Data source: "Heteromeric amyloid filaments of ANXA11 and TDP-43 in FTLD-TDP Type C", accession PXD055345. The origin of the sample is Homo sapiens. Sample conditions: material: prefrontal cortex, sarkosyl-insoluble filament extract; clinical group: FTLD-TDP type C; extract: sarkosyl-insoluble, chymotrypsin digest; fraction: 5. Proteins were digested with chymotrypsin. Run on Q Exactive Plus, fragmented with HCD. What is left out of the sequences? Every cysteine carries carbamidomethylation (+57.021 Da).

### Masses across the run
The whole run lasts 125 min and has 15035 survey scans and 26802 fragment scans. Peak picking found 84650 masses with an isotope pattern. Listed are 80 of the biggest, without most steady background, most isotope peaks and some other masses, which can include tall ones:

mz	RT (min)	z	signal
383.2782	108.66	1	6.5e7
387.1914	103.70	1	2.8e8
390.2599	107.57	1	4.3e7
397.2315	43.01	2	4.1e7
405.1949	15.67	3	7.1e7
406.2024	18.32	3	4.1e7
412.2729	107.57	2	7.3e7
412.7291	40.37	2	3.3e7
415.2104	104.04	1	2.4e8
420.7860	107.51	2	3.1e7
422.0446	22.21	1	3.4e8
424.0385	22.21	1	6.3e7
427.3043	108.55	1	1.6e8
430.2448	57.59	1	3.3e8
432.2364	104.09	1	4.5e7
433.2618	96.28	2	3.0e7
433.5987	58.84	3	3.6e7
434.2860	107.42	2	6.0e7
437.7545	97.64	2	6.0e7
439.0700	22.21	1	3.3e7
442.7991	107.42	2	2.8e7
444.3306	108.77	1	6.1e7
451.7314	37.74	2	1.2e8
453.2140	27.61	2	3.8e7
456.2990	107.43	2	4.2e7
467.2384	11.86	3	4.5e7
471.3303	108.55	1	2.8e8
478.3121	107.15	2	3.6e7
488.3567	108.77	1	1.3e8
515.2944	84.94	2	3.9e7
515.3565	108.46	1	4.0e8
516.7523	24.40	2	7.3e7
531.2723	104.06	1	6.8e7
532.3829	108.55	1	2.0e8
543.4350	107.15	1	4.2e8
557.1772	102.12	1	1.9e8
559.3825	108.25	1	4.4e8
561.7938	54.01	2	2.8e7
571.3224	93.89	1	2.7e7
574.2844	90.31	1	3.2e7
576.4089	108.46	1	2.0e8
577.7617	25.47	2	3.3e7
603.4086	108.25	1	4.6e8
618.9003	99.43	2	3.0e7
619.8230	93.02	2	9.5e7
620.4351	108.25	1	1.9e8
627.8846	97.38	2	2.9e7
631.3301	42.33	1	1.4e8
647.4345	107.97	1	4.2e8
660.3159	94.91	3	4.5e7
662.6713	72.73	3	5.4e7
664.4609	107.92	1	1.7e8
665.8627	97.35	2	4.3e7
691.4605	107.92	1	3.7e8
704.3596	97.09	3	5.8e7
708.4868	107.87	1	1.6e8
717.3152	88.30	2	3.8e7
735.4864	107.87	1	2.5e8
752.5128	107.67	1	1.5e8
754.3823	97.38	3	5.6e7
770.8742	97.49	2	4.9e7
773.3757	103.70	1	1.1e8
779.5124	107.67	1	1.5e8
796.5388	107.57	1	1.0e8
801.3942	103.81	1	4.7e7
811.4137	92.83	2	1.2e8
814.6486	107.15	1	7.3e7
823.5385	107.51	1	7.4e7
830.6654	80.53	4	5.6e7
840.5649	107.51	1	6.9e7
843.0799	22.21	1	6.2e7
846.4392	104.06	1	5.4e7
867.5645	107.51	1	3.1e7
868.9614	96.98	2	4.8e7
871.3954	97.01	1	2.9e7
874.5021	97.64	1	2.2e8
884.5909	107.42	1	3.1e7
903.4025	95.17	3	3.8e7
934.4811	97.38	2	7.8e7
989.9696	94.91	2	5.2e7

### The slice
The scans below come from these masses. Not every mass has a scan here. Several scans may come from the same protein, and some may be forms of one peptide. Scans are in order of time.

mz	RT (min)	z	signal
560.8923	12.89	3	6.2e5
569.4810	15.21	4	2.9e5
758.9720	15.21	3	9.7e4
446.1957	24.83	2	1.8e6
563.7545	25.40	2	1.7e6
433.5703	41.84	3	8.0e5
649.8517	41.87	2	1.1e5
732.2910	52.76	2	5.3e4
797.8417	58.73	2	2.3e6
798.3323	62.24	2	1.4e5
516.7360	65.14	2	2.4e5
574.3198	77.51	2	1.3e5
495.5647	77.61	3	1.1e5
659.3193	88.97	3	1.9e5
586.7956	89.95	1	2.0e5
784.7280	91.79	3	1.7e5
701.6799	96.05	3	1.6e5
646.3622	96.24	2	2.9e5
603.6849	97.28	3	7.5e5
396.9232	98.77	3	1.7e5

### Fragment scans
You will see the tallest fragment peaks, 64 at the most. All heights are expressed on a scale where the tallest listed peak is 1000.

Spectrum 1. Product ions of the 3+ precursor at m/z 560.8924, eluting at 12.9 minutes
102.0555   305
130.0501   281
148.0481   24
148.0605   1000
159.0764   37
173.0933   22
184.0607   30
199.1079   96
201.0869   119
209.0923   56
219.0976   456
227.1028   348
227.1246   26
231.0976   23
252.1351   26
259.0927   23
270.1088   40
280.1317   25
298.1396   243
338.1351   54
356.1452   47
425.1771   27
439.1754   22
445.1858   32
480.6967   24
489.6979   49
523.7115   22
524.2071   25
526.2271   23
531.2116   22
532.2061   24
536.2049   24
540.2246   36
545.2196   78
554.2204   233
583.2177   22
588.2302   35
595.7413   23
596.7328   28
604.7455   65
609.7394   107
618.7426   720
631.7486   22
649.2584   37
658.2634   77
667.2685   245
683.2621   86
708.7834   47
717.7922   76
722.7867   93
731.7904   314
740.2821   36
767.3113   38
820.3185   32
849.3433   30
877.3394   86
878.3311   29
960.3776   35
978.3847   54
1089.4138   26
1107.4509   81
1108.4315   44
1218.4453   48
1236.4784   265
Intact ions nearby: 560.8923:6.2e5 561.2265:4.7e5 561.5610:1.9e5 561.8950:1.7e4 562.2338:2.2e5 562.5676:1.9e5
Peptide call: ASEEHEGHTEEPEAE, 0.98
Source protein: Microtubule-associated protein RP/EB family member 2 (MAPRE2, Q15555)
Marked peaks:
102.0555: immonium E
130.0501: y1-H2O
148.0605: y1
159.0764: b2
199.1079: int(EP-CO)
201.0869: y2-H2O
209.0923: int(EP-H2O)
219.0976: y2
227.1028: int(EP)
231.0976: int(TE)
259.0927: int(EE)
270.1088: b3-H2O
280.1317: int(PEA-H2O)
298.1396: int(PEA)
338.1351: int(EEP-H2O)
356.1452: int(EEP)
425.1771: int(EGHT)
439.1754: b8^2
480.6967: b9-H2O^2
489.6979: b9^2
526.2271: a5
536.2049: b5-H2O
545.2196: b10-H2O^2
554.2204: b5
609.7394: b11-H2O^2
618.7426: b11^2
658.2634: b12-H2O^2
667.2685: b12^2
683.2621: b6
722.7867: b13-H2O^2
731.7904: b13^2
740.2821: b7
767.3113: b14^2
849.3433: a8
877.3394: b8
960.3776: b9-H2O
978.3847: b9
1089.4138: b10-H2O
1236.4784: b11

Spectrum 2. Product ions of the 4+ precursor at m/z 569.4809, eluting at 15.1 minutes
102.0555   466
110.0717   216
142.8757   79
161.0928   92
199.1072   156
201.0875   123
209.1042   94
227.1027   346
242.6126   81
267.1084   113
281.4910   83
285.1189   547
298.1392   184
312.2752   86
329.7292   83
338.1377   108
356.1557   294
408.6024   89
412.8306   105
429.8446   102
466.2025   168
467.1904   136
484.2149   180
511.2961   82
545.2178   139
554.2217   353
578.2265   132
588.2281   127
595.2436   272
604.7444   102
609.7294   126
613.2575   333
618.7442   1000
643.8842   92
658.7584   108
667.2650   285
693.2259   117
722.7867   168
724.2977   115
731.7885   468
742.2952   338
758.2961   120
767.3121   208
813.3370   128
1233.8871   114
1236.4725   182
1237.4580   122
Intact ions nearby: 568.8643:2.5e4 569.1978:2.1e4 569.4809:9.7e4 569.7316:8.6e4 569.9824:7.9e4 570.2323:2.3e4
Relative to scan 1, the neutral mass is about 594.24 Da heavier. Shared peaks include scan 1's b5, b11, b11^2, b12^2, b13^2 and b14^2. Moved by the same mass: that scan's y1 to 742.2952 (y6 here), y2 to 813.3370 (y7 here).
Peptide call: ASEEHEGHTEEPEAEEQAHE, 0.90
Source protein: Microtubule-associated protein RP/EB family member 2 (MAPRE2, Q15555)
Marked peaks:
102.0555: immonium E
110.0717: immonium H
199.1072: int(EP-CO)
201.0875: int(EA)
209.1042: int(AH)
227.1027: int(EP)
242.6126: y4^2
267.1084: y2-H2O
285.1189: y2
298.1392: int(PEA)
356.1557: y3
412.8306: b11^3
466.2025: y4-H2O
467.1904: y4-NH3
484.2149: y4
545.2178: b10-H2O^2
554.2217: b5
595.2436: y5-H2O
609.7294: b11-H2O^2
613.2575: y5
618.7442: b11^2
667.2650: b12^2
722.7867: b13-H2O^2
724.2977: y6-H2O
731.7885: b13^2
742.2952: y6
758.2961: b14-H2O^2
767.3121: b14^2
813.3370: y7
1236.4725: b11

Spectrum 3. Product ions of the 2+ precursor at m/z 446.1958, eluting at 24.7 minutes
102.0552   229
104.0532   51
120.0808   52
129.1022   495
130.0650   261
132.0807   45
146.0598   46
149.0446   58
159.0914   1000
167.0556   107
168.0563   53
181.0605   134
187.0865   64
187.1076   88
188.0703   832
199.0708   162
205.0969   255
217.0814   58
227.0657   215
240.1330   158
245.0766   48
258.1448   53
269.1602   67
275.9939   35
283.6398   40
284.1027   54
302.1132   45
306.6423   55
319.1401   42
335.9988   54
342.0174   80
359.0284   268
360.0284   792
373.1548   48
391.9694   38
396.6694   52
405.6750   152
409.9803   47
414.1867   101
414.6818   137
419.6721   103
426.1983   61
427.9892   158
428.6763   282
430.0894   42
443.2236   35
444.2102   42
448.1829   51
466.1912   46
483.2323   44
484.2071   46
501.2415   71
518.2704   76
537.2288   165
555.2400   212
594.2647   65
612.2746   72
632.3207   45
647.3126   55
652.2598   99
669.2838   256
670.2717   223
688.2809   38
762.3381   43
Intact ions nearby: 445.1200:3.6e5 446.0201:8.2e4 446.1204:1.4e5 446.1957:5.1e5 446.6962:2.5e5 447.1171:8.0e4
Peptide call: EDEKANW, 0.95
Source protein: Septin-7 (SEPTIN7, Q16181)
Marked peaks:
102.0552: a1
159.0914: immonium W
187.0865: y1-H2O
205.0969: y1
217.0814: a2
227.0657: b2-H2O
245.0766: b2
302.1132: y2-NH3
319.1401: y2
443.2236: int(EKAN)
444.2102: int(DEKA)
484.2071: b4-H2O
501.2415: y4-NH3
518.2704: y4
555.2400: b5-H2O
647.3126: y5
669.2838: b6-H2O
670.2717: b6-NH3
762.3381: y6

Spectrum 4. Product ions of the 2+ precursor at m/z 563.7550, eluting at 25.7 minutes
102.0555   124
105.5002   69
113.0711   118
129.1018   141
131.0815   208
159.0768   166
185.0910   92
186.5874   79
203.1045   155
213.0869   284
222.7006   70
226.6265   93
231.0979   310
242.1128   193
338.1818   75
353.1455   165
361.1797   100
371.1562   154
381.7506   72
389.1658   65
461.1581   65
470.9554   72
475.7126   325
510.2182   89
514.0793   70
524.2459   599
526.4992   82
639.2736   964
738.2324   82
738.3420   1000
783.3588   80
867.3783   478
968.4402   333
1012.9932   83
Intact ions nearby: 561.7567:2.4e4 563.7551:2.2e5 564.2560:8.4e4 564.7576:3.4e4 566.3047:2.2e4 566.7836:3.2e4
Peptide call: ASTEVDGERY, 0.99
Source protein: Electrogenic aspartate/glutamate antiporter SLC25A12, mitochondrial (SLC25A12, O75746)
Marked peaks:
102.0555: immonium E
131.0815: a2
159.0768: b2
203.1045: int(TE-CO)
213.0869: int(TE-H2O)
231.0979: int(TE)
242.1128: b3-H2O
338.1818: y2
371.1562: b4-H2O
389.1658: b4
475.7126: y8-H2O^2
524.2459: y4
639.2736: y5
738.3420: y6
867.3783: y7
968.4402: y8

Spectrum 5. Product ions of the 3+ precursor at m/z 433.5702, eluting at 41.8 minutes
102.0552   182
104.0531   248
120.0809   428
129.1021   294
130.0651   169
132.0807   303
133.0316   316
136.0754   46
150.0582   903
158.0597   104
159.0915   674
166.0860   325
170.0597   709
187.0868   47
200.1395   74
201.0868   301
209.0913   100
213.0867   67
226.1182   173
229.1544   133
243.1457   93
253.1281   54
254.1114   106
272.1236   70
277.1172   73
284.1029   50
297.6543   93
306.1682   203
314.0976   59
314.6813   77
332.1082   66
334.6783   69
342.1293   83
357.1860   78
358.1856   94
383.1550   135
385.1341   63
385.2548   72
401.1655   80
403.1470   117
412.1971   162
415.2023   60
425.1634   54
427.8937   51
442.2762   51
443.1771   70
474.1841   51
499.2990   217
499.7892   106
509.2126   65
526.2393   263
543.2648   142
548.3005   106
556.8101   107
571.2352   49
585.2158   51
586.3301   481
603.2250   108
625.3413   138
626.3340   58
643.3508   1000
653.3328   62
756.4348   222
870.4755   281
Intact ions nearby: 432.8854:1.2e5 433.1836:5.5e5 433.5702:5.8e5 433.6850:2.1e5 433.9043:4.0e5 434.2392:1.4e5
Peptide call: WNKNIGSNRPL, 0.99
Source protein: Succinate dehydrogenase cytochrome b560 subunit, mitochondrial (SDHC, Q99643)
Marked peaks:
159.0915: immonium W
229.1544: y2
284.1029: b2-NH3
357.1860: b6^2
385.2548: y3
412.1971: b3-NH3
415.2023: int(GSNR)
427.8937: precursor-NH3^3
499.2990: y4
499.7892: y9^2
526.2393: b4-NH3
543.2648: b4
548.3005: y10-NH3^2
556.8101: y10^2
586.3301: y5
625.3413: y6-H2O
643.3508: y6
756.4348: y7
870.4755: y8

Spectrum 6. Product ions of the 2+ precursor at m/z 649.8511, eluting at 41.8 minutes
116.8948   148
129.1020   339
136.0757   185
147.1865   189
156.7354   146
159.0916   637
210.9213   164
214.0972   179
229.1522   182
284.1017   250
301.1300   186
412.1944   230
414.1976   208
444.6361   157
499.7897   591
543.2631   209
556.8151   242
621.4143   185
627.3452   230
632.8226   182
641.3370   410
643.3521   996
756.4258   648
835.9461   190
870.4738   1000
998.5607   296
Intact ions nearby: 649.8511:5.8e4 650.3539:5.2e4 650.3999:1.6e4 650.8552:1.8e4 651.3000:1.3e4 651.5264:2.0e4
Same neutral mass as scan 5, at another charge and at about the same time. Shared peaks include scan 5's b4, y2, y6, y7, y8, y9^2 and y10^2.
Peptide call: WNKNIGSNRPL, 0.99
Source protein: Succinate dehydrogenase cytochrome b560 subunit, mitochondrial (SDHC, Q99643)
Marked peaks:
159.0916: immonium W
229.1522: y2
284.1017: b2-NH3
301.1300: b2
412.1944: b3-NH3
499.7897: y9^2
543.2631: b4
556.8151: y10^2
641.3370: precursor-NH3^2
643.3521: y6
756.4258: y7
870.4738: y8
998.5607: y9

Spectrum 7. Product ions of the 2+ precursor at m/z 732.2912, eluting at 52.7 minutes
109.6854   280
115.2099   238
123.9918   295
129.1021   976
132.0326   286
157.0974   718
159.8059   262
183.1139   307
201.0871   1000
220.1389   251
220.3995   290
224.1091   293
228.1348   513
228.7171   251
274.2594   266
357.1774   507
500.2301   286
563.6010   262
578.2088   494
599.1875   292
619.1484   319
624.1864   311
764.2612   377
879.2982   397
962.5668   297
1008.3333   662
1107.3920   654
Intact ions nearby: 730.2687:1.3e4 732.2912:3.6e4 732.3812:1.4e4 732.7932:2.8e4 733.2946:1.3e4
Peptide call: GVAEVEN[Deamidated]GEHCDF, 0.99
Source protein: Septin-7 (SEPTIN7, Q16181)
Marked peaks:
129.1021: a2
157.0974: b2
201.0871: int(AE)
228.1348: b3
357.1774: b4
578.2088: y4
764.2612: y6
879.2982: y7
1008.3333: y8
1107.3920: y9

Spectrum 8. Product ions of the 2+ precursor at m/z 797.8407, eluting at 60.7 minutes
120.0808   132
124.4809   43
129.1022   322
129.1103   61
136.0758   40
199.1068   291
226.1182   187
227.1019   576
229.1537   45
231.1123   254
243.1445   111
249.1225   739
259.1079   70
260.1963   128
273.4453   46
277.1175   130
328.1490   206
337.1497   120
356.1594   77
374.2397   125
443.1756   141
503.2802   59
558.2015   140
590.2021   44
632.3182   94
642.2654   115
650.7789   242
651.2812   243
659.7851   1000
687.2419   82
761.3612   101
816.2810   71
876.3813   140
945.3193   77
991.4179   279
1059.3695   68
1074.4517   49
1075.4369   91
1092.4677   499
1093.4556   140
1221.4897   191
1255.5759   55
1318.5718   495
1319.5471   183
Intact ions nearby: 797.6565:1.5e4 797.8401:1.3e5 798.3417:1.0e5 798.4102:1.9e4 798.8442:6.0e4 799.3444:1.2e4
Peptide call: EFPETDDEEENKL, 0.99
Source protein: Septin-7 (SEPTIN7, Q16181)
Marked peaks:
120.0808: immonium F
199.1068: int(PE-CO)
227.1019: int(PE)
243.1445: int(NK)
249.1225: a2
259.1079: b2-H2O
260.1963: y2
277.1175: b2
328.1490: int(PET)
356.1594: b3-H2O
374.2397: y3
443.1756: int(PETD)
503.2802: y4
558.2015: int(PETDD)
632.3182: y5
650.7789: y11-H2O^2
651.2812: y11-NH3^2
659.7851: y11^2
687.2419: int(PETDDE)
761.3612: y6
876.3813: y7
991.4179: y8
1074.4517: y9-H2O
1075.4369: y9-NH3
1092.4677: y9
1221.4897: y10
1318.5718: y11

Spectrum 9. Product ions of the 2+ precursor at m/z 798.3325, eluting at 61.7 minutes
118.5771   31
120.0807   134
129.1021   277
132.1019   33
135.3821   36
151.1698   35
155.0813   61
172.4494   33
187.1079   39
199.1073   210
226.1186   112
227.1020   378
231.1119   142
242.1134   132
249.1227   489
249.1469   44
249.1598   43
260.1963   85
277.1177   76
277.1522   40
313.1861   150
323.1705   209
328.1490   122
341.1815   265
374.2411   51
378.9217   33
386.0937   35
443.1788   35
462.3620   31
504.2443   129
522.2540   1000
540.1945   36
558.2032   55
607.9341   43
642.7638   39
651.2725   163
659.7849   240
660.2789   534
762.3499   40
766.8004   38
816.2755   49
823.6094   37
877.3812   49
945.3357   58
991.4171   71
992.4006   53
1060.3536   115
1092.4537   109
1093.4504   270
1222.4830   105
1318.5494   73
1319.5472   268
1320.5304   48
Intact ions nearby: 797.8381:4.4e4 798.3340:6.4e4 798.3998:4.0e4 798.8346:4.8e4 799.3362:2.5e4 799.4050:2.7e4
Peptide call: EFPETDDEEEN[Deamidated]KL, 0.50
Source protein: Septin-7 (SEPTIN7, Q16181), if the peptide is right
Marked peaks:
120.0807: immonium F
132.1019: y1
249.1227: a2
260.1963: y2
277.1177: b2
328.1490: int(PET)
443.1788: int(PETD)
558.2032: int(PETDD)
651.2725: y11-H2O^2
660.2789: y11^2
762.3499: y6
877.3812: y7
945.3357: b8-H2O
992.4006: y8
1093.4504: y9
1222.4830: y10
1319.5472: y11

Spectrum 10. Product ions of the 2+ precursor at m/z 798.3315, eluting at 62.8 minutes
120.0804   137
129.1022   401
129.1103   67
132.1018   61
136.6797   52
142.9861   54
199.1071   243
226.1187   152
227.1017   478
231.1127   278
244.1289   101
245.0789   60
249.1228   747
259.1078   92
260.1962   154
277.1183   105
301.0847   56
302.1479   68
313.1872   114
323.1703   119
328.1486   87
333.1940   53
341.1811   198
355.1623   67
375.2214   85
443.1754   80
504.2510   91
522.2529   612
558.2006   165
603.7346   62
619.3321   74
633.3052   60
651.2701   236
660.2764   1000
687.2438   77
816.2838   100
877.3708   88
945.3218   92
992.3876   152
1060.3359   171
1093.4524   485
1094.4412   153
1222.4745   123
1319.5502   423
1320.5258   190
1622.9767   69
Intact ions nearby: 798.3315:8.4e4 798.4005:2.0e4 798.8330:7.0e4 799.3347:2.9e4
Relative to scan 8, the neutral mass is about 0.98 Da heavier. The peaks in common include that scan's b2 and y2. Moved by the same mass: that scan's y3 to 375.2214, y5 to 633.3052, y7 to 877.3708, y8 to 992.3876, y9 to 1093.4524.
Peptide call: EFPETDDEEEN[Deamidated]KL, 0.99
Source protein: Septin-7 (SEPTIN7, Q16181)
Marked peaks:
120.0804: immonium F
132.1018: y1
199.1071: int(PE-CO)
227.1017: int(PE)
244.1289: int(N[Deamidated]K)
249.1228: a2
259.1078: b2-H2O
260.1962: y2
277.1183: b2
328.1486: int(PET)
375.2214: y3
443.1754: int(PETD)
558.2006: int(PETDD)
633.3052: y5
651.2701: y11-H2O^2
660.2764: y11^2
687.2438: int(PETDDE)
877.3708: y7
992.3876: y8
1093.4524: y9
1222.4745: y10
1319.5502: y11

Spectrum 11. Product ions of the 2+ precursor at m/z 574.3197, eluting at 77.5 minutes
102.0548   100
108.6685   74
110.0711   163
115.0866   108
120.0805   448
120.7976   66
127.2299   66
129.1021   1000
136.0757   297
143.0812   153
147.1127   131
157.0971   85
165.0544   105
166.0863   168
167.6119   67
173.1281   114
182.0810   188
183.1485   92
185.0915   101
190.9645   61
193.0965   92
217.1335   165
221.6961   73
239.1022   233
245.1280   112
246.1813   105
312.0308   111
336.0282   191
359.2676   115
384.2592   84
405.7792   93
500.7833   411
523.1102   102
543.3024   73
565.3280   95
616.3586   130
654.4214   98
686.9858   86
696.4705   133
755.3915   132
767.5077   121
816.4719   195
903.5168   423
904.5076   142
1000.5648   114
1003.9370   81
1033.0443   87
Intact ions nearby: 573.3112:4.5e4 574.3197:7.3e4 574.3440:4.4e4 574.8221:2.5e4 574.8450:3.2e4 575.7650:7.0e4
Peptide call: FPSSLGEAIVK, 0.99
Source protein: Caskin-1 (CASKIN1, Q8WXD9)
Marked peaks:
102.0548: immonium E
120.0805: immonium F
129.1021: y1-H2O
147.1127: y1
217.1335: a2
245.1280: b2
246.1813: y2
359.2676: y3
500.7833: y10^2
616.3586: y6
816.4719: y8
903.5168: y9
1000.5648: y10

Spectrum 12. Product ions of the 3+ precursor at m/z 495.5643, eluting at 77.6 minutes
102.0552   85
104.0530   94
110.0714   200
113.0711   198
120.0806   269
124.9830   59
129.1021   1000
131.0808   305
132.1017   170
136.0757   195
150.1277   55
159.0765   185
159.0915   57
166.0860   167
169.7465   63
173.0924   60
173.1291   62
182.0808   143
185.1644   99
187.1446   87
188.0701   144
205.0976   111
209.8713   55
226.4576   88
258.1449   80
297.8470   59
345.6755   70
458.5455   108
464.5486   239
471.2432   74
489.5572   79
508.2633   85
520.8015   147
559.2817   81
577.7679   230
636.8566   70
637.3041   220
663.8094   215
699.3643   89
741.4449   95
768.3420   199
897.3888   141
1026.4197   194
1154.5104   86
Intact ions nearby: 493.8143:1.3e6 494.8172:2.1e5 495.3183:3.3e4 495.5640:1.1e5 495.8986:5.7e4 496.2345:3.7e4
Peptide call: GTTAKEEMERFW, 0.99
Source protein: Succinate dehydrogenase cytochrome b560 subunit, mitochondrial (SDHC, Q99643)
Marked peaks:
102.0552: immonium E
104.0530: immonium M
120.0806: immonium F
131.0808: a2
159.0765: b2
159.0915: immonium W
205.0976: y1
489.5572: precursor-H2O^3
508.2633: y3
577.7679: y8^2
637.3041: y4
663.8094: y10^2
768.3420: y5
897.3888: y6
1026.4197: y7
1154.5104: y8

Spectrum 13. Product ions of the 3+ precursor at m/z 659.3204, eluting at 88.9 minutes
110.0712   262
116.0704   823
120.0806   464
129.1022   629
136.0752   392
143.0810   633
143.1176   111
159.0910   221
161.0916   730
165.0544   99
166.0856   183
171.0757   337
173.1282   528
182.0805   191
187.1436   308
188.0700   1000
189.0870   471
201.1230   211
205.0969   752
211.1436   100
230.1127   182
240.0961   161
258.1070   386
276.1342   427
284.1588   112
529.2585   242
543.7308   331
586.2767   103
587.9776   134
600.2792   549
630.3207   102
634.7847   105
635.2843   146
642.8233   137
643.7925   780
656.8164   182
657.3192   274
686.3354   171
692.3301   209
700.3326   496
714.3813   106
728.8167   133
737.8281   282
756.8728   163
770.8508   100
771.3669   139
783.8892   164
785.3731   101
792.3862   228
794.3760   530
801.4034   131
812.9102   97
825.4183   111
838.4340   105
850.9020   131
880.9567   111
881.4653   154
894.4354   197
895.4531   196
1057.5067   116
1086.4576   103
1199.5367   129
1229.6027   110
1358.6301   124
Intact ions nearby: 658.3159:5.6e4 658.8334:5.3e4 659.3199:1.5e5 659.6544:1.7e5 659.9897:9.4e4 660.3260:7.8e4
Peptide call: STSITQETMSRHDIIAW, 0.90
Source protein: Microtubule-associated protein RP/EB family member 2 (MAPRE2, Q15555)
Marked peaks:
110.0712: immonium H
159.0910: immonium W
161.0916: a2
171.0757: b2-H2O
189.0870: b2
205.0969: y1
258.1070: b3-H2O
276.1342: y2
728.8167: b13-H2O^2
737.8281: b13^2
785.3731: b14-H2O^2
794.3760: b14^2
850.9020: b15^2
894.4354: y15^2
1229.6027: y10
1358.6301: y11

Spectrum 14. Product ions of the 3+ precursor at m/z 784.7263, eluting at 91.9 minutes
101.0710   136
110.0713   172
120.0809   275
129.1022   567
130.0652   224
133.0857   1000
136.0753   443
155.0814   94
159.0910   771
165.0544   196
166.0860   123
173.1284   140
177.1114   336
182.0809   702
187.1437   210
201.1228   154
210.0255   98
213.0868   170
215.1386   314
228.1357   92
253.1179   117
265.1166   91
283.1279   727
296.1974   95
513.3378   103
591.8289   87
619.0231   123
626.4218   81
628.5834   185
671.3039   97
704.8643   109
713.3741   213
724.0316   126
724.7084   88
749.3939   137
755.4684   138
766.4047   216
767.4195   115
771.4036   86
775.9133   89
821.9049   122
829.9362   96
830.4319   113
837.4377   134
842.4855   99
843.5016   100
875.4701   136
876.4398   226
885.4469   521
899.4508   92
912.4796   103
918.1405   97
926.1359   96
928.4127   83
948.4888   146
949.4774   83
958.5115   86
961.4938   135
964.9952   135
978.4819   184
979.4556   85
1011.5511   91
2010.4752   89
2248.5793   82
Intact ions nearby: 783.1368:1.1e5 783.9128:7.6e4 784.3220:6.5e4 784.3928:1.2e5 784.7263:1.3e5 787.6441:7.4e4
Peptide call: ISIKAIESPNKEDDTQWLTY isolated at M+1, 0.99
Source protein: Receptor expression-enhancing protein 5 (REEP5, Q00765)
Marked peaks:
101.0710: immonium Q
136.0753: immonium Y
159.0910: immonium W
173.1284: a2
182.0809: y1
201.1228: b2
265.1166: y2-H2O
283.1279: y2
296.1974: b3-H2O
513.3378: b5
626.4218: b6
704.8643: b13-NH3^2
713.3741: b13^2
755.4684: b7
876.4398: b16-H2O^2
885.4469: b16^2
978.4819: b17^2

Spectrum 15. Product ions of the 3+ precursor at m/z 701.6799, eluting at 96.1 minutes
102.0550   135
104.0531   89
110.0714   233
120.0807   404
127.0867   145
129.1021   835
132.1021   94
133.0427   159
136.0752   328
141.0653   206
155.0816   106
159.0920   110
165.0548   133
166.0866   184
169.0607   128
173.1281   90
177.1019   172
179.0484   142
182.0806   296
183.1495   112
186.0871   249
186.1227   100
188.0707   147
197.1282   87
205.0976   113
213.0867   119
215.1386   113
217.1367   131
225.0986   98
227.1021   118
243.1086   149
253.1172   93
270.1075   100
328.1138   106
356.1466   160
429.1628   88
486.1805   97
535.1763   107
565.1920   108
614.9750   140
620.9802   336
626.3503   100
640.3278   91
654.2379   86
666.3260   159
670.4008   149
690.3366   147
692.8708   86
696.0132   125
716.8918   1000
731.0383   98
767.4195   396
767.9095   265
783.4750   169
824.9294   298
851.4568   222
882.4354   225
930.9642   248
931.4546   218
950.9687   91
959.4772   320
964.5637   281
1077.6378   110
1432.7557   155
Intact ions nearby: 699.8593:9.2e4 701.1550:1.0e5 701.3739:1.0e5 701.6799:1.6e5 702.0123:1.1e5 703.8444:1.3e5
Peptide call: ANGPDDTPEEILARIGSGKY, 0.99
Source protein: Ribosomal protein S6 kinase alpha-2 (RPS6KA2, Q15349)
Marked peaks:
102.0550: immonium E
127.0867: int(GP-CO)
136.0752: immonium Y
155.0816: int(GP)
169.0607: b2-NH3
182.0806: y1
186.0871: b2
186.1227: int(GK)
213.0867: int(PD)
225.0986: b3-H2O
227.1021: int(PE)
243.1086: b3
270.1075: int(GPD)
328.1138: int(PDD)
356.1466: int(PEE)
429.1628: int(PDDT)
620.9802: y17^3
654.2379: b7-NH3
696.0132: precursor-NH3^3
716.8918: y13^2
767.4195: y14^2
824.9294: y15^2
851.4568: y8
882.4354: y16^2
930.9642: y17^2
950.9687: y18-NH3^2
959.4772: y18^2
964.5637: y9
1077.6378: y10
1432.7557: y13

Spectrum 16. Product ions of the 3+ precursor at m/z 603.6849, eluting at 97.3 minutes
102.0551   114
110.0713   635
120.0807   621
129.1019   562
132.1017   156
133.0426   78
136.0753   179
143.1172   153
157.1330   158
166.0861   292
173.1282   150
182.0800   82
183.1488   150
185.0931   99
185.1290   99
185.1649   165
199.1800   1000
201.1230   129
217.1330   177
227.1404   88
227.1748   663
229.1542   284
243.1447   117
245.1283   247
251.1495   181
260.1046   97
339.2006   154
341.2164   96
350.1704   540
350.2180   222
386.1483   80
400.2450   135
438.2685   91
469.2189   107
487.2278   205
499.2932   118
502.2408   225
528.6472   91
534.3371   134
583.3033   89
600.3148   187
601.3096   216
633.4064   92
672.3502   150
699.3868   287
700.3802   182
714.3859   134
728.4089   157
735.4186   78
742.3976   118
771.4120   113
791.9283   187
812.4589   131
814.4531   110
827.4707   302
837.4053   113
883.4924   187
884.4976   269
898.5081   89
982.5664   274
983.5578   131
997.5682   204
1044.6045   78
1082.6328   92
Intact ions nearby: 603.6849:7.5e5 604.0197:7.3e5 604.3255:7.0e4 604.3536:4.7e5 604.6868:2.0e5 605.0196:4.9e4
Peptide call: ILVCNKVVAIVLHPFS, 0.99
Source protein: Guided entry of tail-anchored proteins factor 1 (GET1, O00258)
Marked peaks:
110.0713: immonium H
120.0807: immonium F
133.0426: immonium C(cam)
157.1330: int(AI-CO)
185.1290: int(AI)
199.1800: a2
217.1330: int(PF-CO)
227.1748: b2
243.1447: int(NK)
245.1283: int(PF)
251.1495: int(LH)
260.1046: int(VC)
350.1704: y3
350.2180: int(VLH)
469.2189: y4-H2O
487.2278: y4
499.2932: b9^2
502.2408: int(VCNK)
600.3148: b5
699.3868: y6
728.4089: b6
742.3976: y13^2
791.9283: y14^2
812.4589: y7
827.4707: b7
883.4924: y8
982.5664: y9
997.5682: b9

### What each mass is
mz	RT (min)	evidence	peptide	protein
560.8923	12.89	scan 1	ASEEHEGHTEEPEAE	MAPRE2
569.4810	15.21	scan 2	ASEEHEGHTEEPEAEEQAHE	MAPRE2
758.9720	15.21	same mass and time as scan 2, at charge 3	ASEEHEGHTEEPEAEEQAHE	MAPRE2
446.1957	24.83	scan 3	EDEKANW	SEPTIN7
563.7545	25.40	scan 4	ASTEVDGERY	SLC25A12
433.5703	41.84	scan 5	WNKNIGSNRPL	SDHC
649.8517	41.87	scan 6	WNKNIGSNRPL	SDHC
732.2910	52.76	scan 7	GVAEVEN[Deamidated]GEHCDF	SEPTIN7
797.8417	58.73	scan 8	EFPETDDEEENKL	SEPTIN7
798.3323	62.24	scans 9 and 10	EFPETDDEEEN[Deamidated]KL	SEPTIN7
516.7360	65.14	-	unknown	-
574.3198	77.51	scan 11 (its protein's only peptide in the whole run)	FPSSLGEAIVK	CASKIN1 (rests on one peptide)
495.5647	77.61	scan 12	GTTAKEEMERFW	SDHC
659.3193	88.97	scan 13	STSITQETMSRHDIIAW	MAPRE2
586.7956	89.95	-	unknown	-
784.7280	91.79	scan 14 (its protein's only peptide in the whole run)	ISIKAIESPNKEDDTQWLTY isolated at M+1	REEP5 (rests on one peptide)
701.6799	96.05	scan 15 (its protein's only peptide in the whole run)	ANGPDDTPEEILARIGSGKY	RPS6KA2 (rests on one peptide)
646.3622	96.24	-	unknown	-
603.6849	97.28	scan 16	ILVCNKVVAIVLHPFS	GET1
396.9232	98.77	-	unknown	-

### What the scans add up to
- Scans 1, 2 and 13: 3 peptides of Microtubule-associated protein RP/EB family member 2 (MAPRE2, Q15555). These scans cover residues 50-66 and 299-318 of its 327 residues.
- Scans 3, 7, 8 and 10: 3 peptides of Septin-7 (SEPTIN7, Q16181). These scans cover residues 224-236, 270-282 and 405-411 of its 437 residues. Scan 9 may belong here too.
- Scans 5, 6 and 12: 2 peptides of Succinate dehydrogenase cytochrome b560 subunit, mitochondrial (SDHC, Q99643). These scans cover residues 31-52 of its 169 residues.